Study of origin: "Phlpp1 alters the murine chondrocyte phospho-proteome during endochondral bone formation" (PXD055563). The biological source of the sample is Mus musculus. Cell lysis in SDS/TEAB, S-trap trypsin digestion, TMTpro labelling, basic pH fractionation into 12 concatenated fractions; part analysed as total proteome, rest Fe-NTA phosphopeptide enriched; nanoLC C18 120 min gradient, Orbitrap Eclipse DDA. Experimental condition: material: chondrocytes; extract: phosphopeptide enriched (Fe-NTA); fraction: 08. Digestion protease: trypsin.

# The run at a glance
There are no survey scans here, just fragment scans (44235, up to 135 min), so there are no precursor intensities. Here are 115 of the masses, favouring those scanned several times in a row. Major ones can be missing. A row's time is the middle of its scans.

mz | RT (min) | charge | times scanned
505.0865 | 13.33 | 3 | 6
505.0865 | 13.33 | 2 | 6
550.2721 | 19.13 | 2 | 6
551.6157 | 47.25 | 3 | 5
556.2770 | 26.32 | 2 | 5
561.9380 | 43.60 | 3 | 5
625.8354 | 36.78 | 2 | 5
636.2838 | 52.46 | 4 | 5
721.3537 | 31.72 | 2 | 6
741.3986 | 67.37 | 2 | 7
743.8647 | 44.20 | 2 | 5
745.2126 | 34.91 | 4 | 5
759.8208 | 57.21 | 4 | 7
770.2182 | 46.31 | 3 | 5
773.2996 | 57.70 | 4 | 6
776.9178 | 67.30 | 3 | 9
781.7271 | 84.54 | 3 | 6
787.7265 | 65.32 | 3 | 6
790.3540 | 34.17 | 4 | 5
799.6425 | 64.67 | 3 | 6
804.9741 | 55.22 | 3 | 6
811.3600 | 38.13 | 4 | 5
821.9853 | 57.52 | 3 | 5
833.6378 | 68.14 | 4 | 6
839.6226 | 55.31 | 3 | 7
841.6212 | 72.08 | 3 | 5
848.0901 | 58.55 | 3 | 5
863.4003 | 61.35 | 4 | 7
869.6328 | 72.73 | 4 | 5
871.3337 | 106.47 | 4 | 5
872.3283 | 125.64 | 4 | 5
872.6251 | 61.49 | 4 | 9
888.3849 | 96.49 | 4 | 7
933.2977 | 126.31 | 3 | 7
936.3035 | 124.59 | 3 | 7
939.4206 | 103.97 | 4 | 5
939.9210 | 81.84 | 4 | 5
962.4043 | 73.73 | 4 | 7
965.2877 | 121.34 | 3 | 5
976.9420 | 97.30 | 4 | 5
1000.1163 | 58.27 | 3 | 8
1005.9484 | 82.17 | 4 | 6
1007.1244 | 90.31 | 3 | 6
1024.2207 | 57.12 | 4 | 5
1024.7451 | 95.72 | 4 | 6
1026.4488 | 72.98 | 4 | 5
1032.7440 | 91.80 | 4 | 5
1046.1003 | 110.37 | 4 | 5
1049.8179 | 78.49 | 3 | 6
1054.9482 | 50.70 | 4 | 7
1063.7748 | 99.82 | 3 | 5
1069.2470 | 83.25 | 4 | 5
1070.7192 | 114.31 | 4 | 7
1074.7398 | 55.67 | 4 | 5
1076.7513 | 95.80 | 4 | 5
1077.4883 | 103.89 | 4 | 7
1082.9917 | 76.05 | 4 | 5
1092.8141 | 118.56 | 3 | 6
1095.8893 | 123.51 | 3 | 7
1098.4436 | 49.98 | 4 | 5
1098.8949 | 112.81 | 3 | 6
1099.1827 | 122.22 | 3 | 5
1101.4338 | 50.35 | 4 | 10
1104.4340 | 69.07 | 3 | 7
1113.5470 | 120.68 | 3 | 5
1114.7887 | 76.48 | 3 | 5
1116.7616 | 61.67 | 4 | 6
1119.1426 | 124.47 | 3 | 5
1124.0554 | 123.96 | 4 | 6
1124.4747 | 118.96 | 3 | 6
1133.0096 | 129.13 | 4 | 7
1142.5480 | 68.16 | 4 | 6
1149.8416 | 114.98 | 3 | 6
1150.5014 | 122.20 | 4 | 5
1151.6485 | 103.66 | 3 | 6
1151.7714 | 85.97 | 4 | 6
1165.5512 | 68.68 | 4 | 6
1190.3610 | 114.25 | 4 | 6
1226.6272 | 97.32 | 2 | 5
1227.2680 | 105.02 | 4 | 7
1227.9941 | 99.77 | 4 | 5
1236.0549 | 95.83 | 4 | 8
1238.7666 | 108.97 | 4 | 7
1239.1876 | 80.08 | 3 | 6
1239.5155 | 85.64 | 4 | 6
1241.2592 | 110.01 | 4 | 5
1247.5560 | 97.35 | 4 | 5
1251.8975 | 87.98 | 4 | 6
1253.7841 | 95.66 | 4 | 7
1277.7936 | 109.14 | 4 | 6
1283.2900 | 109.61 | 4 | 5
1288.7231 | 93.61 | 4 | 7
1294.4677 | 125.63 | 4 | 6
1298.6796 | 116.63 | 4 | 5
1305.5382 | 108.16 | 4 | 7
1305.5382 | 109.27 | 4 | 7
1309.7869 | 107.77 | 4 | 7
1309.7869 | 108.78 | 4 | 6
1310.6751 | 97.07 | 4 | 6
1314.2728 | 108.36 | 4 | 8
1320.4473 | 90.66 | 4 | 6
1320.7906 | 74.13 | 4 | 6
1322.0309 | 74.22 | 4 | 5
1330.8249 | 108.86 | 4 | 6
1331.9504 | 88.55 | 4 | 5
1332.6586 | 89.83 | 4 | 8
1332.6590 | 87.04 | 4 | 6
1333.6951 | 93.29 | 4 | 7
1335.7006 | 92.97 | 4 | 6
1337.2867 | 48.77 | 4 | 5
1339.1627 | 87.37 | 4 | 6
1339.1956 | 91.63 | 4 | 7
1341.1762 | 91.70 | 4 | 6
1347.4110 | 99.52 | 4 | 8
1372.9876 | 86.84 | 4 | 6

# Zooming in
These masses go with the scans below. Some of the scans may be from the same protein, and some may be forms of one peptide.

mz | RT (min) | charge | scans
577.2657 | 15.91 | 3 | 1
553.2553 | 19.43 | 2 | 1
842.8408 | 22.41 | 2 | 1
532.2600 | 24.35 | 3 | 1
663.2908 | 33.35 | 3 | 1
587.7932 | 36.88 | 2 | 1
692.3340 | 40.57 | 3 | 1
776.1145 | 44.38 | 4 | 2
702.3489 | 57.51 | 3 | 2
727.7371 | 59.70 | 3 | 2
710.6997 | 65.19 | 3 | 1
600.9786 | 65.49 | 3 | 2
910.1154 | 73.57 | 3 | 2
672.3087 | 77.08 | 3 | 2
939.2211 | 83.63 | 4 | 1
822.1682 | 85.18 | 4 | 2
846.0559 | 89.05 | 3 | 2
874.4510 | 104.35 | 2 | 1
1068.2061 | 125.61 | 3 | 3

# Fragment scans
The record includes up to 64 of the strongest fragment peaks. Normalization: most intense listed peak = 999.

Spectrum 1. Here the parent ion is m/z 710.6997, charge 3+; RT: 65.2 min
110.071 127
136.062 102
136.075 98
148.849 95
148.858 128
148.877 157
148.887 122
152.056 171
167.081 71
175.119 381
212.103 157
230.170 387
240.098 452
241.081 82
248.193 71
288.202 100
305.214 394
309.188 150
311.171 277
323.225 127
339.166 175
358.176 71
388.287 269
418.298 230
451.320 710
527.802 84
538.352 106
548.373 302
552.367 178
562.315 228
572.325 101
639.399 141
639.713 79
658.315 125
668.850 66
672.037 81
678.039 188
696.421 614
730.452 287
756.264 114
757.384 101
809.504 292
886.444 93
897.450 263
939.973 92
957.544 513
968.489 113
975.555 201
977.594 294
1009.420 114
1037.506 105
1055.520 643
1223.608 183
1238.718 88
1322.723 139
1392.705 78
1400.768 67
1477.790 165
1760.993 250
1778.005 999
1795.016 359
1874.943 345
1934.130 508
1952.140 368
Peptide call: [+304.2071]-SRS[+79.9663]LSAS[+79.9663]PALGSTK[+304.2071]
Estimated confidence: 40%
Other possibilities: [+304.2071]-SRS[+79.9663]LS[+79.9663]ASPALGSTK[+304.2071] - 30%; [+304.2071]-S[+79.9663]RSLSAS[+79.9663]PALGSTK[+304.2071] - 15%; [+304.2071]-S[+79.9663]RSLS[+79.9663]ASPALGSTK[+304.2071] - 10%
Peak assignments under the best match:
intact tag	305.21
b(3)-H3PO4²⁺	309.19
b(3)²⁺	358.18
y(1)	451.32
y(2)	552.37
y(3)	639.40
b(10)-H3PO4²⁺	668.85
precursor-H3PO4³⁺	678.04
y(4)	696.42
b(4)-H3PO4	730.45
y(5)	809.50
b(5)-H2O	897.45
b(6)-H2O	968.49
y(7)	977.59
b(7)-H3PO4	1055.52
b(9)-H3PO4	1223.61

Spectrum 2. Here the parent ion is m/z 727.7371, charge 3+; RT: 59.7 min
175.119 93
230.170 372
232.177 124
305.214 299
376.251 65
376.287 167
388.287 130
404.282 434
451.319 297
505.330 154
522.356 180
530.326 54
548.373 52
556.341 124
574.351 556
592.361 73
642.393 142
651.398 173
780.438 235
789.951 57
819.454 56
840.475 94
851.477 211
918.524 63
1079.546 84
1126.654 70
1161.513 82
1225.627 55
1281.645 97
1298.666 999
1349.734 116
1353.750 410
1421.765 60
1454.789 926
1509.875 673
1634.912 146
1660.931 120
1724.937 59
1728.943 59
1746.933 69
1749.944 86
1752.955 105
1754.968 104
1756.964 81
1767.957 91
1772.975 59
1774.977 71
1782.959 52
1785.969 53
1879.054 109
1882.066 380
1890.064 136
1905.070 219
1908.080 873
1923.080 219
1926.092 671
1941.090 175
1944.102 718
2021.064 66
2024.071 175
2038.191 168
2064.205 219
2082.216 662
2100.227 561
Peptide call: [+304.2071]-VTS[+79.9663]PEK[+304.2071]AEEAK[+304.2071]
Estimated confidence: 99%
Other possibilities: nothing close
Peak assignments:
intact tag	305.21
a(1)	376.29
b(1)	404.28
y(1)	451.32
b(2)	505.33
y(2)	522.36
b(3)-H3PO4	574.35
y(6)²⁺	642.39
y(3)	651.40
y(4)	780.44
y(9)-H3PO4²⁺	789.95
y(10)-H3PO4²⁺	840.48
y(5)	851.48
y(8)	1509.88

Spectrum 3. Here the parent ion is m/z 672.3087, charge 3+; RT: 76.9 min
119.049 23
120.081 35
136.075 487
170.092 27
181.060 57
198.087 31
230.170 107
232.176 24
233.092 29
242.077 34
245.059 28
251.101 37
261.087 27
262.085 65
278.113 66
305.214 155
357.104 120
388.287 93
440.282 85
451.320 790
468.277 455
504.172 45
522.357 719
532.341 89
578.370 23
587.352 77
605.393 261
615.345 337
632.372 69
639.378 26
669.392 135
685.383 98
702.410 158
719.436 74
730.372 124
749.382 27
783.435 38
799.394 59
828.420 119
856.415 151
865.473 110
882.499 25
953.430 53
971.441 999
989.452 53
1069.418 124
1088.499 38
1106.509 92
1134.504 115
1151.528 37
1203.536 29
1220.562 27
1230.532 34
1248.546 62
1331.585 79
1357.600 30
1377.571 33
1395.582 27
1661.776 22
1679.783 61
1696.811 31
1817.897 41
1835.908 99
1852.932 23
Peptide call: [+304.2071]-YFDS[+79.9663]GDYNM[+15.9949]AK[+304.2071]
Estimated confidence: 99%
Other possibilities: nothing close
Peak assignments:
immonium F	120.08
immonium Y	136.08
int(NM[+15.9949])	262.09
int(YN)	278.11
intact tag	305.21
a(1)	440.28
y(1)	451.32
b(1)	468.28
y(2)	522.36
a(2)	587.35
y(3)-CH4SO	605.39
b(2)	615.35
y(3)	669.39
y(4)-CH4SO	719.44
b(3)	730.37
y(4)	783.44
b(4)-H3PO4	799.39
b(5)-H3PO4	856.42
y(5)-CH4SO	882.50
b(6)-H3PO4	971.44
b(6)	1069.42
b(7)-H3PO4	1134.50
b(8)-H3PO4	1248.55
b(9)-H3PO4	1395.58

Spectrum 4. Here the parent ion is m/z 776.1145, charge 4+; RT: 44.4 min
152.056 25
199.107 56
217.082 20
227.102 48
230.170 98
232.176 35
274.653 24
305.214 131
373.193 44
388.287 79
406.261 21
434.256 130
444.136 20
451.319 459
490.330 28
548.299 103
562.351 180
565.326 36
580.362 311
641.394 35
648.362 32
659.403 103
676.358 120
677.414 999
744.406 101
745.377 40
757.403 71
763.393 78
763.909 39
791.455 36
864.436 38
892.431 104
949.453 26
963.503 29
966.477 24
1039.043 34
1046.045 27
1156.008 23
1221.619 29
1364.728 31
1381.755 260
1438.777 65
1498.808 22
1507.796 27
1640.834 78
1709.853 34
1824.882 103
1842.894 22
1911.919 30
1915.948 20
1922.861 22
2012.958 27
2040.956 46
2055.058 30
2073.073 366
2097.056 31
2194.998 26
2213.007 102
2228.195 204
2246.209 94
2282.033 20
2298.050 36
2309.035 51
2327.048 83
Peptide call: [+304.2071]-ENQSEGK[+304.2071]GSDSDS[+79.9663]EGDNPEK[+304.2071]
Estimated confidence: 65%
Other possibilities: [+304.2071]-ENQSEGK[+304.2071]GSDS[+79.9663]DSEGDNPEK[+304.2071] - 25%; [+304.2071]-ENQSEGK[+304.2071]GS[+79.9663]DSDSEGDNPEK[+304.2071] - 5%
Peak assignments under the best match:
int(PE-CO)	199.11
int(SE)	217.08
int(PE)	227.10
intact tag	305.21
a(1)	406.26
b(1)	434.26
y(1)	451.32
int(GK[+304.2071])	490.33
b(2)	548.30
y(2)-H2O	562.35
y(2)	580.36
a(3)	648.36
y(3)-H2O	659.40
b(3)	676.36
y(3)	677.41
b(4)-H2O	745.38
b(4)	763.39
y(4)	791.46
b(11)²⁺	864.44
b(5)	892.43
b(6)	949.45
y(6)	963.50
b(7)-NH3	1364.73
b(7)	1381.76
b(8)	1438.78
b(9)-H2O	1507.80
b(10)	1640.83
b(11)-H2O	1709.85
b(12)-H2O	1824.88
b(12)	1842.89
b(13)-H3PO4	1911.92
b(14)-H3PO4	2040.96
b(16)-H3PO4	2213.01
b(17)-H3PO4	2327.05

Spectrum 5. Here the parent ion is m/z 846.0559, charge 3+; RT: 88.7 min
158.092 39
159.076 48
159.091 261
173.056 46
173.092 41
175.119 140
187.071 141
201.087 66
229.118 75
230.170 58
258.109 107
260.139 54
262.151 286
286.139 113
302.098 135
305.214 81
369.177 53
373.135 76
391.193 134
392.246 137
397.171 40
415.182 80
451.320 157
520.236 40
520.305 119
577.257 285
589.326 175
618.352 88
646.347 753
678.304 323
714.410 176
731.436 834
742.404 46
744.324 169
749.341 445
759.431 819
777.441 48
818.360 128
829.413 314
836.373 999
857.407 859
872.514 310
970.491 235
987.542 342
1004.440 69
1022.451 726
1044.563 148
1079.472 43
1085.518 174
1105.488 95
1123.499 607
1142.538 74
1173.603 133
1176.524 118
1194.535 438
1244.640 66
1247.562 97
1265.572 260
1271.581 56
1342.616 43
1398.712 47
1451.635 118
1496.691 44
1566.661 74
Peptide call: [+304.2071]-SQS[+79.9663]GILDGEAATWSATGEESR
Estimated confidence: 99%
Other possibilities: nothing close
Peak assignments:
y(1)-NH3	158.09
int(SA)	159.08
immonium W	159.09
int(DG)	173.06
int(AT)	173.09
y(1)	175.12
int(GE)	187.07
int(EA)	201.09
int(LD)	229.12
int(GEA)	258.11
y(2)	262.15
int(LDG)	286.14
int(DGE)	302.10
intact tag	305.21
int(DGEA)	373.14
y(3)	391.19
b(1)	392.25
int(LDGE)	415.18
y(4)	520.24
b(2)	520.31
y(5)	577.26
b(3)-H3PO4	589.33
b(4)-H3PO4	646.35
y(6)	678.30
b(4)	744.32
y(7)	749.34
b(5)-H3PO4	759.43
y(8)-H2O	818.36
a(5)	829.41
y(8)	836.37
b(5)	857.41
b(6)-H3PO4	872.51
b(6)	970.49
b(7)-H3PO4	987.54
y(9)-H2O	1004.44
y(9)	1022.45
b(8)-H3PO4	1044.56
b(7)	1085.52
y(10)-H2O	1105.49
y(10)	1123.50
b(8)	1142.54
b(9)-H3PO4	1173.60
y(11)-H2O	1176.52
y(11)	1194.54
b(10)-H3PO4	1244.64
y(12)-H2O	1247.56
y(12)	1265.57
b(9)	1271.58
b(10)	1342.62
y(14)	1451.64
b(12)-H2O	1496.69
y(15)	1566.66

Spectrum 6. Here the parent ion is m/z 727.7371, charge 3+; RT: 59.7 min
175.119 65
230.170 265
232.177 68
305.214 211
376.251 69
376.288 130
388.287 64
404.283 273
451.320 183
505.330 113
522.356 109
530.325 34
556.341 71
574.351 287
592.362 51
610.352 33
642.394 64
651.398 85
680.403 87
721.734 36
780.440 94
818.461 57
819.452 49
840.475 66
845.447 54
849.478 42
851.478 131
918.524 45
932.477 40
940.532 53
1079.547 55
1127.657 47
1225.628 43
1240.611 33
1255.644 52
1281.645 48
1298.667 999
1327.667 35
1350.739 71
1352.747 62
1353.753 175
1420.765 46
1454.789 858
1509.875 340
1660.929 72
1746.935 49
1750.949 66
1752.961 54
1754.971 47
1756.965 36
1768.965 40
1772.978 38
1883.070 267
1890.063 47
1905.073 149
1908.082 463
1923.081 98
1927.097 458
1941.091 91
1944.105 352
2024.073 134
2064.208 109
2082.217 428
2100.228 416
The same precursor as scan 2 and at about the same time. The peaks in common include that scan's b(2), y(1), y(2), y(3), y(4), y(5), y(6)²⁺ and y(8).
Peptide call: [+304.2071]-VTS[+79.9663]PEK[+304.2071]AEEAK[+304.2071]
Estimated confidence: 98%
Other possibilities: nothing close
Peak assignments:
intact tag	305.21
a(1)	376.29
b(1)	404.28
y(1)	451.32
b(2)	505.33
y(2)	522.36
b(3)-H3PO4	574.35
y(6)²⁺	642.39
y(3)	651.40
precursor-H2O³⁺	721.73
y(4)	780.44
y(10)-H3PO4²⁺	840.48
y(5)	851.48
y(8)	1509.88

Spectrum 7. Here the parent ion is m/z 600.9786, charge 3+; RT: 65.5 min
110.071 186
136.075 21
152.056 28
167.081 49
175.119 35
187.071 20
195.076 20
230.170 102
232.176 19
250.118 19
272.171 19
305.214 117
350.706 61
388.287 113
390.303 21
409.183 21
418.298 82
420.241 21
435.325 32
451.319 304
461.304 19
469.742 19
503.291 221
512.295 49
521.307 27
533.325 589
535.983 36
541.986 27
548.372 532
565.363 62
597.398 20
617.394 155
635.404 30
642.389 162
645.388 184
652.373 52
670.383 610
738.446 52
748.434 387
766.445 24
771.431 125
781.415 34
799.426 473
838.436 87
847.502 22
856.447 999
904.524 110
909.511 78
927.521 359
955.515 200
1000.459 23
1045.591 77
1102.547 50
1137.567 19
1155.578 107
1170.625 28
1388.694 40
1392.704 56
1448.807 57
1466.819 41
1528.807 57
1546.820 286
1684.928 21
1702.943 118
Peptide call: [+304.2071]-LDHEGVMS[+79.9663]PK[+304.2071]
Estimated confidence: 99%
Other possibilities: nothing close
Peak assignments:
immonium H	110.07
int(EG)	187.07
intact tag	305.21
a(1)	390.30
b(1)	418.30
y(1)	451.32
b(2)	533.33
y(2)	548.37
y(3)-H3PO4	617.39
a(3)	642.39
b(3)-H2O	652.37
b(3)	670.38
y(4)-H3PO4	748.43
a(4)	771.43
b(4)-H2O	781.42
b(4)	799.43
b(5)-H2O	838.44
y(5)-H3PO4	847.50
b(5)	856.45
y(6)-H3PO4	904.52
a(6)	927.52
b(6)	955.52
b(8)-H3PO4	1155.58
y(8)-H3PO4	1170.63

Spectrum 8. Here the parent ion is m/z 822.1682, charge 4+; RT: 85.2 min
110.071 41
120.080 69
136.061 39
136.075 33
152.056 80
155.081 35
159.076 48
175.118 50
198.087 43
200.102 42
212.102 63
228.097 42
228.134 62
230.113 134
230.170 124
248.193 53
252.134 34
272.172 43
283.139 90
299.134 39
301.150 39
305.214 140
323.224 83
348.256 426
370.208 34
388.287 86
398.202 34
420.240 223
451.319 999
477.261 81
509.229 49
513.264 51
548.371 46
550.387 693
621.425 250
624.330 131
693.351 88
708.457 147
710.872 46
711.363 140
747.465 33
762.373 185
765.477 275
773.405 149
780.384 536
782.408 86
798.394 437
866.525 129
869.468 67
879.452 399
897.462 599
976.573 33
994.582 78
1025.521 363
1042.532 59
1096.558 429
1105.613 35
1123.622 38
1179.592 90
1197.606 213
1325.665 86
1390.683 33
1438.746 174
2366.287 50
Peptide call: [+304.2071]-N[+0.9840]GFSSVQATQLQT[+79.9663]TQSVEGATGSAVK[+304.2071]
Estimated confidence: 90%
Other possibilities: nothing close
Peak assignments:
immonium F	120.08
int(TG)	159.08
int(QA)	200.10
int(TQ-H2O)	212.10
int(VQ)	228.13
int(TQ)	230.11
int(QAT-H2O)	283.14
int(QAT)	301.15
intact tag	305.21
int(QLQ)	370.21
b(1)	420.24
y(1)	451.32
b(2)	477.26
y(2)	550.39
y(3)	621.43
b(3)	624.33
b(4)-H2O	693.35
y(4)	708.46
b(4)	711.36
y(5)-H2O	747.47
y(5)	765.48
b(5)-H2O	780.38
b(5)	798.39
y(6)	866.53
a(6)	869.47
b(6)-H2O	879.45
b(6)	897.46
y(8)-H2O	976.57
y(8)	994.58
b(7)	1025.52
b(8)	1096.56
y(9)-H2O	1105.61
y(9)	1123.62
b(9)-H2O	1179.59
b(9)	1197.61
b(10)	1325.67
b(11)	1438.75

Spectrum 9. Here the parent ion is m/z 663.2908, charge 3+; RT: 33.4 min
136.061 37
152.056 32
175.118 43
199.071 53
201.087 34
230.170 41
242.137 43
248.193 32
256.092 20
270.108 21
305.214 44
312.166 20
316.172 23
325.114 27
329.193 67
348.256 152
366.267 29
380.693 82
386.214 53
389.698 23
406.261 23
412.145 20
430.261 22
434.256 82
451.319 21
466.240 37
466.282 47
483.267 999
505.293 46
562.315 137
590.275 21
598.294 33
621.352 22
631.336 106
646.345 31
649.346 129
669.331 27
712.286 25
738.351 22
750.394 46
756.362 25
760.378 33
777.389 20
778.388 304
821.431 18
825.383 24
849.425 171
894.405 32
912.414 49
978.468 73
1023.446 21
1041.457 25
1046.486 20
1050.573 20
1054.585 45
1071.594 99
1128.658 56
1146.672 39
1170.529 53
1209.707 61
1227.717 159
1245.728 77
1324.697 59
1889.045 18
Peptide call: [+304.2071]-EAGSEAESS[+79.9663]SADPGPGR
Estimated confidence: 70%
Other possibilities: [+304.2071]-EAGSEAES[+79.9663]SSADPGPGR - 20%; [+304.2071]-EAGSEAESSS[+79.9663]ADPGPGR - 5%
Peak assignments under the best match:
y(1)	175.12
int(EA)	201.09
y(5)²⁺	242.14
int(DPG)	270.11
intact tag	305.21
y(3)-NH3	312.17
y(3)	329.19
y(4)	386.21
a(1)	406.26
b(1)	434.26
y(5)-NH3	466.24
y(5)	483.27
b(2)	505.29
b(3)	562.32
y(6)	598.29
a(4)	621.35
b(4)-H2O	631.34
b(4)	649.35
y(7)	669.33
y(8)-H2O	738.35
a(5)	750.39
y(8)	756.36
b(5)-H2O	760.38
b(5)	778.39
a(6)	821.43
y(9)-H3PO4	825.38
b(6)	849.43
y(10)-H3PO4	912.41
b(7)	978.47
y(11)-H3PO4	1041.46

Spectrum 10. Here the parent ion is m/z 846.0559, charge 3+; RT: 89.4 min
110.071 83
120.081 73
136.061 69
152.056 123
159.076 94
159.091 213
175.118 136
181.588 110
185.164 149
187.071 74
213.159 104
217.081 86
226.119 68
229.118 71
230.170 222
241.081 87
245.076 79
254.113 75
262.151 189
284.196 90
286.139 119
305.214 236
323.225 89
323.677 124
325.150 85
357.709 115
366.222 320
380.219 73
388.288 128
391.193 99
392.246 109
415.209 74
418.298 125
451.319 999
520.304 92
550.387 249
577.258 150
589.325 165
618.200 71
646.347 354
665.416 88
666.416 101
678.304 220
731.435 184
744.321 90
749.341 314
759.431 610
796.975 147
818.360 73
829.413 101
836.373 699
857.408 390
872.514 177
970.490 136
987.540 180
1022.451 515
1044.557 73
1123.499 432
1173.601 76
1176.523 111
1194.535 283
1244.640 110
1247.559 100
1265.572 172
The same precursor as scan 5. The peaks in common include scan 5's y(5), y(6), y(7), y(8), y(9), y(10), y(11) and y(12).
Peptide call: [+304.2071]-SQS[+79.9663]GILDGEAATWSATGEESR
Estimated confidence: 99%
Other possibilities: nothing close
Peak assignments:
int(SA)	159.08
immonium W	159.09
y(1)	175.12
int(GE)	187.07
int(ES)	217.08
int(LD)	229.12
y(2)	262.15
int(GIL)	284.20
int(LDG)	286.14
intact tag	305.21
y(3)	391.19
b(1)	392.25
b(2)	520.30
y(5)	577.26
b(3)-H3PO4	589.33
b(4)-H3PO4	646.35
y(6)	678.30
b(4)	744.32
y(7)	749.34
b(5)-H3PO4	759.43
y(8)-H2O	818.36
a(5)	829.41
y(8)	836.37
b(5)	857.41
b(6)-H3PO4	872.51
b(6)	970.49
b(7)-H3PO4	987.54
y(9)	1022.45
b(8)-H3PO4	1044.56
y(10)	1123.50
b(9)-H3PO4	1173.60
y(11)-H2O	1176.52
y(11)	1194.54
b(10)-H3PO4	1244.64
y(12)-H2O	1247.56
y(12)	1265.57

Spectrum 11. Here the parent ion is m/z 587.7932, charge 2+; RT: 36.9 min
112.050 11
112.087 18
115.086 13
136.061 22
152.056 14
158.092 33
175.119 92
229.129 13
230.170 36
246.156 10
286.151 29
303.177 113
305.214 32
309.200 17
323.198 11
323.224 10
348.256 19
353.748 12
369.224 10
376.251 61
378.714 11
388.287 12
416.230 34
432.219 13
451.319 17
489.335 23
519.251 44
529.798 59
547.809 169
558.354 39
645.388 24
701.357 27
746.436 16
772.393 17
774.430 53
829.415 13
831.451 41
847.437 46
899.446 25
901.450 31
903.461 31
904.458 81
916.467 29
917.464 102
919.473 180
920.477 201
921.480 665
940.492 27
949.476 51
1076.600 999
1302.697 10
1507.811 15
Peptide call: [+304.2071]-AIS[+79.9663]SEGAR
Estimated confidence: 98%
Other possibilities: nothing close
Peak assignments:
immonium R-NH3	112.09
y(1)-NH3	158.09
y(1)	175.12
y(2)-NH3	229.13
y(2)	246.16
y(3)-NH3	286.15
y(3)	303.18
intact tag	305.21
a(1)	348.26
b(1)	376.25
y(4)	432.22
b(2)	489.34
y(5)	519.25
b(3)-H3PO4	558.35
b(4)-H3PO4	645.39
y(7)-H3PO4	701.36
b(5)-H3PO4	774.43
b(6)-H3PO4	831.45

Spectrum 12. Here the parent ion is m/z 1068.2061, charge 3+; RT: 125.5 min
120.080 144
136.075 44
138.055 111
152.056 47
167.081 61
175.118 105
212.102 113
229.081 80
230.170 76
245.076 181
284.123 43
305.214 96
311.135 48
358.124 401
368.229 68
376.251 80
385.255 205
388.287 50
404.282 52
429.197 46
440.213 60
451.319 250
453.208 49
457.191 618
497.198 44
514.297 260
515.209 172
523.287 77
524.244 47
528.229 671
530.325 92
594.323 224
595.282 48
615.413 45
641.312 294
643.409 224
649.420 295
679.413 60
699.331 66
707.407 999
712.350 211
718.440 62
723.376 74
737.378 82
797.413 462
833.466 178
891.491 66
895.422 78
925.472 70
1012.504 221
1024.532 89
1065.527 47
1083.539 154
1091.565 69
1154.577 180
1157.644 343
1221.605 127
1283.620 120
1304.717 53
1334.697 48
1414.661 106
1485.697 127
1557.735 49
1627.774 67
Peptide call: [+304.2071]-AM[+15.9949]ALPSSGEGLAFFTFPNIDS[+79.9663]PTK[+304.2071]
Estimated confidence: 99%
Other possibilities: nothing close
Peak assignments:
immonium F	120.08
intact tag	305.21
b(1)	376.25
int(PNID)	440.21
y(1)	451.32
int(PSSGEG)	515.21
b(2)	523.29
b(3)-CH4SO	530.33
b(3)	594.32
b(4)-CH4SO	643.41
y(3)	649.42
a(4)	679.41
b(4)	707.41
y(4)-H3PO4	718.44
y(5)-H3PO4	833.47
b(6)	891.49
y(8)-H3PO4	1157.64
b(10)	1221.61
y(9)-H3PO4	1304.72
b(11)	1334.70

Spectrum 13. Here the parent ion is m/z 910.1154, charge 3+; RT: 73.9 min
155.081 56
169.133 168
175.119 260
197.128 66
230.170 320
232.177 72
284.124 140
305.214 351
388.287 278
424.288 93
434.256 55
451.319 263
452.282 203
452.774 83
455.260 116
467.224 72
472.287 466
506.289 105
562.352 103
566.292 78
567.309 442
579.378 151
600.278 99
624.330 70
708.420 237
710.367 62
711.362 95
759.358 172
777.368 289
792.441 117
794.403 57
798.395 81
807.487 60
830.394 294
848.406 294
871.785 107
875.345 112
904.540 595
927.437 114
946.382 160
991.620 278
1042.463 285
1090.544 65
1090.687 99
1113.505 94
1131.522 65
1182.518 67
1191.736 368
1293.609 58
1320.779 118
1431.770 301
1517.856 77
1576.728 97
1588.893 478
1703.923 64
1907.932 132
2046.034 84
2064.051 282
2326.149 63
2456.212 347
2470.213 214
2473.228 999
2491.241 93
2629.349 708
Peptide call: [+304.2071]-FN[+0.9840]GSS[+79.9663]EDASQETVSK[+304.2071]PSLR
Estimated confidence: 90%
Other possibilities: nothing close
Peak assignments:
y(1)	175.12
intact tag	305.21
a(1)	424.29
b(1)	452.28
y(4)-NH3	455.26
y(4)	472.29
b(2)	567.31
b(3)	624.33
b(4)	711.36
y(6)	991.62
y(7)	1090.69
b(9)-H3PO4	1182.52
y(8)	1191.74
y(9)	1320.78
y(11)-H2O	1517.86
y(12)-H2O	1588.89
y(13)-H2O	1703.92
y(17)-H3PO4	2064.05

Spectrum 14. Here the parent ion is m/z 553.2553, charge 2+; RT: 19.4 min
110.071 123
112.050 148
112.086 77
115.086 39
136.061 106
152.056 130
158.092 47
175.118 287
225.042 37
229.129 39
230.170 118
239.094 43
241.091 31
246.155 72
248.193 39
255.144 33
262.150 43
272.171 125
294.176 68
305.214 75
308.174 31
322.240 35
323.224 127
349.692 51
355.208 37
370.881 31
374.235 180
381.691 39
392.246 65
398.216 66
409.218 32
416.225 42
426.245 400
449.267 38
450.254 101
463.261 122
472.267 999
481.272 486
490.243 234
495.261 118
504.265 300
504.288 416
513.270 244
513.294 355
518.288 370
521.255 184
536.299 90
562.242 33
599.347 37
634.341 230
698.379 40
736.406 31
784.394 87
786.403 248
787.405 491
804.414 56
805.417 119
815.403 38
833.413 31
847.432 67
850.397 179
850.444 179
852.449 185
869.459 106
Peptide call: [+304.2071]-SGS[+79.9663]PM[+15.9949]AR
Estimated confidence: 99%
Other possibilities: nothing close
Peak assignments:
immonium R-NH3	112.09
y(1)-NH3	158.09
y(1)	175.12
y(2)-NH3	229.13
y(2)	246.16
intact tag	305.21
b(1)	392.25
y(4)-CH4SO	426.25
b(2)	449.27
y(4)	490.24
precursor-H3PO4²⁺	504.27
b(3)-H3PO4	518.29
precursor-CH4SO²⁺	521.26
b(6)-H3PO4	833.41

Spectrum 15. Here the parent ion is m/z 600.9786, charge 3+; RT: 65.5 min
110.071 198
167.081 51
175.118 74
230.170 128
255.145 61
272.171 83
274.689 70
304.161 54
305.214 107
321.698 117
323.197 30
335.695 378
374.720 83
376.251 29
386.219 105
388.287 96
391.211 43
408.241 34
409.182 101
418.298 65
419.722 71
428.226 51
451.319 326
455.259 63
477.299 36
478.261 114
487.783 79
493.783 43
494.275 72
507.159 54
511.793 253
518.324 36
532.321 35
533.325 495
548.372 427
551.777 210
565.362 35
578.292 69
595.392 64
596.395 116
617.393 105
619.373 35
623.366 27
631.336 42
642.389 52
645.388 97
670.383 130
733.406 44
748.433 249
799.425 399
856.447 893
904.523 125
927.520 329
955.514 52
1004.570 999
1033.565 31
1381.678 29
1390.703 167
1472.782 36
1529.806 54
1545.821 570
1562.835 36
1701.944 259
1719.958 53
The same precursor as scan 7 and at about the same time. Recurring here: scan 7's b(1), b(2), b(3), b(4), b(5), b(6), y(1) and y(2).
Peptide call: [+304.2071]-LDHEGVMS[+79.9663]PK[+304.2071]
Estimated confidence: 99%
Other possibilities: nothing close
Peak assignments:
immonium H	110.07
y(2)²⁺	274.69
intact tag	305.21
b(3)²⁺	335.70
y(4)-H3PO4²⁺	374.72
b(4)-H2O²⁺	391.21
b(1)	418.30
b(5)-H2O²⁺	419.72
y(1)	451.32
b(6)²⁺	478.26
b(2)	533.33
y(2)	548.37
b(8)-H3PO4²⁺	578.29
y(3)-H3PO4	617.39
a(3)	642.39
b(3)	670.38
y(4)-H3PO4	748.43
b(4)	799.43
b(5)	856.45
y(6)-H3PO4	904.52
a(6)	927.52
b(6)	955.51
y(7)-H3PO4	1033.57

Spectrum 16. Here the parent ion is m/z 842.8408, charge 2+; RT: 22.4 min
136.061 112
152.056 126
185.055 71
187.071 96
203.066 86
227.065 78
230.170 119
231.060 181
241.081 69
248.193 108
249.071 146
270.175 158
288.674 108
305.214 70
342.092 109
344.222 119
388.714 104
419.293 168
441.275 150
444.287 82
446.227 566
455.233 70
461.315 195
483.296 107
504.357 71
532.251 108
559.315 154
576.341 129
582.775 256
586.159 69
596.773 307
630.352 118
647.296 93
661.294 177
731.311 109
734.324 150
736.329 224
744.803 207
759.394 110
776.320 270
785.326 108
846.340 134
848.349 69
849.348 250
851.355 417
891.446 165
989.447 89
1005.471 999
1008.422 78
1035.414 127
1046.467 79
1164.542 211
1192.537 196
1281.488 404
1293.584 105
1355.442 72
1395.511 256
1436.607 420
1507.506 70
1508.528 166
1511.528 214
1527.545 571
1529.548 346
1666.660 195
Peptide call: [+304.2071]-RDAEDDGEEDDD
Estimated confidence: 99%
Other possibilities: nothing close
Peak assignments:
y(2)-H2O	231.06
y(2)	249.07
intact tag	305.21
b(1)	461.32
b(7)²⁺	532.25
b(2)-NH3	559.32
b(2)	576.34
b(8)²⁺	596.77
b(3)-NH3	630.35
b(9)²⁺	661.29
b(4)-NH3	759.39
b(11)²⁺	776.32
b(5)	891.45
b(6)-NH3	989.45
b(7)-NH3	1046.47
a(8)	1164.54
b(8)	1192.54
b(10)	1436.61

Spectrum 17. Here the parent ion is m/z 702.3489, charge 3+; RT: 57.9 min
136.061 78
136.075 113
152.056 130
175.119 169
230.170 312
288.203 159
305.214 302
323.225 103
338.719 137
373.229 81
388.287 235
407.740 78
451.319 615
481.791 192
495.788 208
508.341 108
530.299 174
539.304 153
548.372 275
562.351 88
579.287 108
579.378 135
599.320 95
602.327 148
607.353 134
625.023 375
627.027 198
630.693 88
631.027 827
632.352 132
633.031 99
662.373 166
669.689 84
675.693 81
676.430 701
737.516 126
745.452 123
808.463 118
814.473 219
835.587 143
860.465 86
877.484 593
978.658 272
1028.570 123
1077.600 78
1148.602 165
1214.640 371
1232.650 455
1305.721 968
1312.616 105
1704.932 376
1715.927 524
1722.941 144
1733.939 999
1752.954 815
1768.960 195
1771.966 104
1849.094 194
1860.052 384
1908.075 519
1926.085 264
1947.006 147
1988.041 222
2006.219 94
Peptide call: [+304.2071]-RYPSS[+79.9663]ISSS[+79.9663]PQK[+304.2071]
Estimated confidence: 90%
Other possibilities: [+304.2071]-RYPSSIS[+79.9663]SS[+79.9663]PQK[+304.2071] - 5%
Peak assignments under the best match:
immonium Y	136.08
intact tag	305.21
y(3)²⁺	338.72
y(4)-H3PO4²⁺	373.23
y(1)	451.32
b(6)-H3PO4²⁺	495.79
b(7)-H3PO4²⁺	539.30
y(2)-NH3	562.35
b(7)-H2O²⁺	579.29
y(2)	579.38
b(2)-NH3	607.35
precursor-H3PO4³⁺	669.69
y(3)	676.43
y(4)-H3PO4	745.45
b(4)	808.46
b(5)-H3PO4	877.48
b(7)-H3PO4	1077.60

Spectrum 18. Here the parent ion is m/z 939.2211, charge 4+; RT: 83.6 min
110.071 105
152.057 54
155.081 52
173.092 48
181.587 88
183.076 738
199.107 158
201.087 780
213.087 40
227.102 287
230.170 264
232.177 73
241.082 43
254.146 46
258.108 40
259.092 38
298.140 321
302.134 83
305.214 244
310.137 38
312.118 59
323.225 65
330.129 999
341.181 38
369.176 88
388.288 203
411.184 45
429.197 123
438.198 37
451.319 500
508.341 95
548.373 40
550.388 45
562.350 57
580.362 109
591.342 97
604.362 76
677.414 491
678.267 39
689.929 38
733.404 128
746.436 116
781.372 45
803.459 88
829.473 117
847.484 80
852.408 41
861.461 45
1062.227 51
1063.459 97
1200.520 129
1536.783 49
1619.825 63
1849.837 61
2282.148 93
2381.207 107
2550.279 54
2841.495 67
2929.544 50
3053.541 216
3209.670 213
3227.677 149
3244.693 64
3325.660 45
Peptide call: [+42.0106]-SAEVPEAASAEEQK[+304.2071]EMEDK[+304.2071]VTS[+79.9663]PEK[+304.2071]
Estimated confidence: 85%
Other possibilities: nothing close
Peak assignments:
a(2)	173.09
b(2)-H2O	183.08
int(PE-CO)	199.11
b(2)	201.09
int(PE)	227.10
int(EE-H2O)	241.08
int(EQ)	258.11
int(EE)	259.09
int(PEA)	298.14
a(3)	302.13
intact tag	305.21
b(3)-H2O	312.12
b(3)	330.13
int(PEAA)	369.18
b(4)-H2O	411.18
b(4)	429.20
y(1)	451.32
y(2)-H2O	562.35
y(2)	580.36
y(3)	677.41
y(7)-H3PO4²⁺	689.93
y(4)-H3PO4	746.44
y(5)-H3PO4	847.48
y(21)-H3PO4	3227.68
y(21)	3325.66

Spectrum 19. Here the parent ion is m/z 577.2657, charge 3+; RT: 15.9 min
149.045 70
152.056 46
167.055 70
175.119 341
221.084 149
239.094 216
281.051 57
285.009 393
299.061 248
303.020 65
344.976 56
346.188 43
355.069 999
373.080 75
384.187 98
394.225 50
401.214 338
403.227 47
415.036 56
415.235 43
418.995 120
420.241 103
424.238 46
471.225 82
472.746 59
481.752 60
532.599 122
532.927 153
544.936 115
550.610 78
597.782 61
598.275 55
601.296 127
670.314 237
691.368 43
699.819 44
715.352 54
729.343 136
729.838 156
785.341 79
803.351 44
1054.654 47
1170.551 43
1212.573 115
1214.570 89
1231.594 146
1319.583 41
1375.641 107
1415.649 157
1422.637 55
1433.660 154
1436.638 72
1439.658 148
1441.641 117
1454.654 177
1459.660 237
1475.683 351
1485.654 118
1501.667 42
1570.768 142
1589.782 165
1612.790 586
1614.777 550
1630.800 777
Peptide call: [+304.2071]-DRDRDS[+79.9663]AEPER
Estimated confidence: 99%
Other possibilities: nothing close
Peak assignments:
y(1)	175.12
b(3)²⁺	346.19
y(3)-NH3	384.19
y(3)	401.21
b(4)-H2O²⁺	415.24
b(1)	420.24
b(4)²⁺	424.24
y(8)-H3PO4²⁺	471.23
b(5)-H2O²⁺	472.75
b(5)²⁺	481.75
y(5)	601.30
y(6)-H3PO4	670.31
b(3)	691.37
b(10)-H3PO4²⁺	729.34
b(10)-H3PO4²⁺ iso1	729.84
y(7)-H3PO4	785.34
y(10)-H3PO4	1212.57
b(8)-H3PO4	1231.59

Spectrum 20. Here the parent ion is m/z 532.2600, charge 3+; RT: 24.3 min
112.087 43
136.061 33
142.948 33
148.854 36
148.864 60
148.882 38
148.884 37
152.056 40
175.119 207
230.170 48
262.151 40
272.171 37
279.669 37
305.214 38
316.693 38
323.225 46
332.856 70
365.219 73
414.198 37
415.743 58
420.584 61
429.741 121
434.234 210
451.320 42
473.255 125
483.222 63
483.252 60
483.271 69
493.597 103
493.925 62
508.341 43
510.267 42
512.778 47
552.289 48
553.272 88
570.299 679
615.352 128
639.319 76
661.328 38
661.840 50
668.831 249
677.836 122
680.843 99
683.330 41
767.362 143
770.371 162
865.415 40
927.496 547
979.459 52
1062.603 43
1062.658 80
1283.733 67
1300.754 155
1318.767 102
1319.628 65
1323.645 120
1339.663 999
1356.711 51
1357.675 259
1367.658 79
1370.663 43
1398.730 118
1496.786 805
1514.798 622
Peptide call: [+304.2071]-GRGGPES[+79.9663]PPSNR
Estimated confidence: 99%
Other possibilities: nothing close
Peak assignments:
immonium R-NH3	112.09
y(1)	175.12
b(3)-NH3²⁺	279.67
intact tag	305.21
b(4)²⁺	316.69
b(5)²⁺	365.22
b(6)²⁺	429.74
b(8)-H3PO4²⁺	512.78
y(5)-H2O	552.29
y(5)-NH3	553.27
y(5)	570.30
b(4)-NH3	615.35
y(6)-H3PO4	639.32
b(11)-H3PO4²⁺	661.84
y(8)-H3PO4	865.42
b(7)-H3PO4	927.50
y(10)-H3PO4	979.46

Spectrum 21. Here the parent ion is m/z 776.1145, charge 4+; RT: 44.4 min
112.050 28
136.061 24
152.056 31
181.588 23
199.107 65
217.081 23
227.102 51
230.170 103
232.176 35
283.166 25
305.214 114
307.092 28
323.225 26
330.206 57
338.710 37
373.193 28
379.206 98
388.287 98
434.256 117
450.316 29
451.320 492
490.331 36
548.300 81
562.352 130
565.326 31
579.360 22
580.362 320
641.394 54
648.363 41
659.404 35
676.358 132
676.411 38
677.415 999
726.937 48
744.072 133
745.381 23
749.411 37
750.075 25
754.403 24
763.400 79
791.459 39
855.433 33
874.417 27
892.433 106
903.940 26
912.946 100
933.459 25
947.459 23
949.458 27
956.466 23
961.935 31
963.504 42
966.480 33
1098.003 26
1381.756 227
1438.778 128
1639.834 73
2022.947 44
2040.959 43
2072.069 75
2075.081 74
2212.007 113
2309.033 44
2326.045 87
Peptide call: [+304.2071]-ENQSEGK[+304.2071]GS[+79.9663]DSDSEGDNPEK[+304.2071]
Estimated confidence: 90%
Other possibilities: [+304.2071]-ENQSEGK[+304.2071]GSDS[+79.9663]DSEGDNPEK[+304.2071] - 10%
Peak assignments under the best match:
int(PE-CO)	199.11
int(SE)	217.08
int(PE)	227.10
intact tag	305.21
y(3)-H2O²⁺	330.21
b(1)	434.26
y(1)	451.32
int(GK[+304.2071])	490.33
b(2)	548.30
y(2)-H2O	562.35
y(2)	580.36
a(3)	648.36
y(3)-H2O	659.40
b(3)	676.36
y(3)	677.42
b(4)-H2O	745.38
b(9)-H3PO4²⁺	754.40
y(4)	791.46
b(11)-H3PO4²⁺	855.43
b(5)-H2O	874.42
b(5)	892.43
b(12)-H3PO4²⁺	912.95
b(6)	949.46
b(13)-H3PO4²⁺	956.47
b(12)²⁺	961.94
y(6)	963.50
b(7)	1381.76
b(8)	1438.78
b(14)-H3PO4	2040.96

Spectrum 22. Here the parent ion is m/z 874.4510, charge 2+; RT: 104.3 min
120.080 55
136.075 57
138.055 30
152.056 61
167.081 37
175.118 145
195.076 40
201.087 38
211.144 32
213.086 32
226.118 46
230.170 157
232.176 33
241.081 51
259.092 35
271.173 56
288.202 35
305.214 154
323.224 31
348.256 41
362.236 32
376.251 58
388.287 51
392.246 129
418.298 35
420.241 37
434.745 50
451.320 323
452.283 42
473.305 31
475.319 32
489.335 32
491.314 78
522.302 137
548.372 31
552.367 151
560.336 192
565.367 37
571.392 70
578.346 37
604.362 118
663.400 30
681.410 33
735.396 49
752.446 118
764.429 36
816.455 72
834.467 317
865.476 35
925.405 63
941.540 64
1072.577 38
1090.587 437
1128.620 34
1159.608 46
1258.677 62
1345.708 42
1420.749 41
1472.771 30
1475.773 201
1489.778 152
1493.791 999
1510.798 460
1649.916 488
Peptide call: [+304.2071]-SVS[+79.9663]PQTLEAYIR
Estimated confidence: 99%
Other possibilities: nothing close
Peak assignments:
immonium Y	136.08
y(1)	175.12
y(2)-NH3	271.17
y(2)	288.20
intact tag	305.21
b(1)	392.25
b(2)-H2O	473.31
b(2)	491.31
y(4)	522.30
b(3)-H3PO4	560.34
y(6)	764.43
y(7)	865.48
y(9)-H2O	1072.58
y(9)	1090.59
b(8)-H3PO4	1128.62
y(10)-H3PO4	1159.61
y(11)-H3PO4	1258.68

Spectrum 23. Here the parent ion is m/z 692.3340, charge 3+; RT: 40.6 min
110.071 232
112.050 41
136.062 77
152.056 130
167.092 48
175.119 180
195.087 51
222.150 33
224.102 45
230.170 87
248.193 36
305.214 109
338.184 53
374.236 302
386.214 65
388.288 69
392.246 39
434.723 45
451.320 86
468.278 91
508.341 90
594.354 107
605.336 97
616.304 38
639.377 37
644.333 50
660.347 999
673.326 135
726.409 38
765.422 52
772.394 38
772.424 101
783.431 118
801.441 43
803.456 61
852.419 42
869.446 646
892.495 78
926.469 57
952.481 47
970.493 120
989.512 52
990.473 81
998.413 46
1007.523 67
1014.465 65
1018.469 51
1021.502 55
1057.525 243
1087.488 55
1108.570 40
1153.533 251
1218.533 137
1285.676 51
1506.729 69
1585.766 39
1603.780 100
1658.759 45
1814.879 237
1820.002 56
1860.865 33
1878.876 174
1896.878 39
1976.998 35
Peptide call: [+304.2071]-S[+79.9663]PPASGHSTPVGPTQDR
Estimated confidence: 90%
Other possibilities: [+304.2071]-SPPAS[+79.9663]GHSTPVGPTQDR - 10%
Peak assignments under the best match:
immonium H	110.07
y(1)	175.12
intact tag	305.21
y(5)	616.30
b(4)-H3PO4	639.38
y(6)	673.33
b(5)-H3PO4	726.41
y(7)	772.39
b(6)-H3PO4	783.43
y(8)-NH3	852.42
y(8)	869.45
y(9)-H2O	952.48
y(9)	970.49
a(7)	990.47
b(8)-H3PO4	1007.52
b(7)	1018.47
y(10)	1057.53
b(8)-H2O	1087.49
b(9)-H3PO4	1108.57
y(15)	1506.73
y(16)-H2O	1585.77
y(16)	1603.78

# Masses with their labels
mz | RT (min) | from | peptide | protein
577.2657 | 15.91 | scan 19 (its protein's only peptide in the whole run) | [+304.2071]-DRDRDS[+79.9663]AEPER | Sin3b (rests on one peptide)
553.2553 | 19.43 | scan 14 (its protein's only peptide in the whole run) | [+304.2071]-SGS[+79.9663]PM[+15.9949]AR | Mbp (rests on one peptide)
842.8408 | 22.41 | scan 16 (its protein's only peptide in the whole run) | [+304.2071]-RDAEDDGEEDDD | Anp32e (rests on one peptide)
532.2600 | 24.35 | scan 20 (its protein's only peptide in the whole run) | [+304.2071]-GRGGPES[+79.9663]PPSNR | Syde1 (rests on one peptide)
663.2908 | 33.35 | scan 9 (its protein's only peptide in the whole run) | [+304.2071]-EAGSEAESS[+79.9663]SADPGPGR (site uncertain) | Rrp1 (rests on one peptide)
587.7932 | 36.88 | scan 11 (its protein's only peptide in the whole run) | [+304.2071]-AIS[+79.9663]SEGAR | Tsc2 (rests on one peptide)
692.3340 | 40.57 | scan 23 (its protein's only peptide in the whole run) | [+304.2071]-S[+79.9663]PPASGHSTPVGPTQDR (site uncertain) | Ssh3 (rests on one peptide)
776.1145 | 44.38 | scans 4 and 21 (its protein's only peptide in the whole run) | [+304.2071]-ENQSEGK[+304.2071]GS[+79.9663]DSDSEGDNPEK[+304.2071] (site uncertain) | Vps4a (rests on one peptide)
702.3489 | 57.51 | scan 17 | [+304.2071]-RYPSS[+79.9663]ISSS[+79.9663]PQK[+304.2071] (site uncertain) | Ubap2l
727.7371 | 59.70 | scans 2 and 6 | [+304.2071]-VTS[+79.9663]PEK[+304.2071]AEEAK[+304.2071] | Arpp19
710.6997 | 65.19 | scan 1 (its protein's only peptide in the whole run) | [+304.2071]-SRS[+79.9663]LSAS[+79.9663]PALGSTK[+304.2071] (site uncertain) | Nadk (rests on one peptide)
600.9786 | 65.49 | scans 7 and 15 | [+304.2071]-LDHEGVMS[+79.9663]PK[+304.2071] | Tnrc18
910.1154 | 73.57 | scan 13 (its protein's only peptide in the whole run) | [+304.2071]-FN[+0.9840]GSS[+79.9663]EDASQETVSK[+304.2071]PSLR | Mcm6 (rests on one peptide)
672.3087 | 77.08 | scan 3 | [+304.2071]-YFDS[+79.9663]GDYNM[+15.9949]AK[+304.2071] | Arpp19 (or a close relative)
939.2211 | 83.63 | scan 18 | [+42.0106]-SAEVPEAASAEEQK[+304.2071]EMEDK[+304.2071]VTS[+79.9663]PEK[+304.2071] | Arpp19
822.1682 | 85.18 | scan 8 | [+304.2071]-N[+0.9840]GFSSVQATQLQT[+79.9663]TQSVEGATGSAVK[+304.2071] | Ubap2l
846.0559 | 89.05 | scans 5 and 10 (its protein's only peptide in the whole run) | [+304.2071]-SQS[+79.9663]GILDGEAATWSATGEESR | Tsc2 (rests on one peptide)
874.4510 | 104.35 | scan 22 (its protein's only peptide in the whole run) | [+304.2071]-SVS[+79.9663]PQTLEAYIR | Spast (rests on one peptide)
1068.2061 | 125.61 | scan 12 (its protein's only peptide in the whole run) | [+304.2071]-AM[+15.9949]ALPSSGEGLAFFTFPNIDS[+79.9663]PTK[+304.2071] | Hmox1 (rests on one peptide)

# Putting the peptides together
- Scans 2, 3, 6 and 18: 3 peptides of cAMP-regulated phosphoprotein 19 (Arpp19, P56212). These scans cover residues 2-31 and 59-69 of its 112 residues. 1 of the peptides could also come from a close relative.
- Scans 5, 10 and 11: 2 peptides of Tuberin (Tsc2, Q61037). These scans cover residues 1363-1370 and 1419-1439 of its 1814 residues.
- Scans 8 and 17: 2 peptides of Ubiquitin-associated protein 2-like (Ubap2l, Q80X50). These scans cover residues 621-632 and 639-664 of its 1107 residues.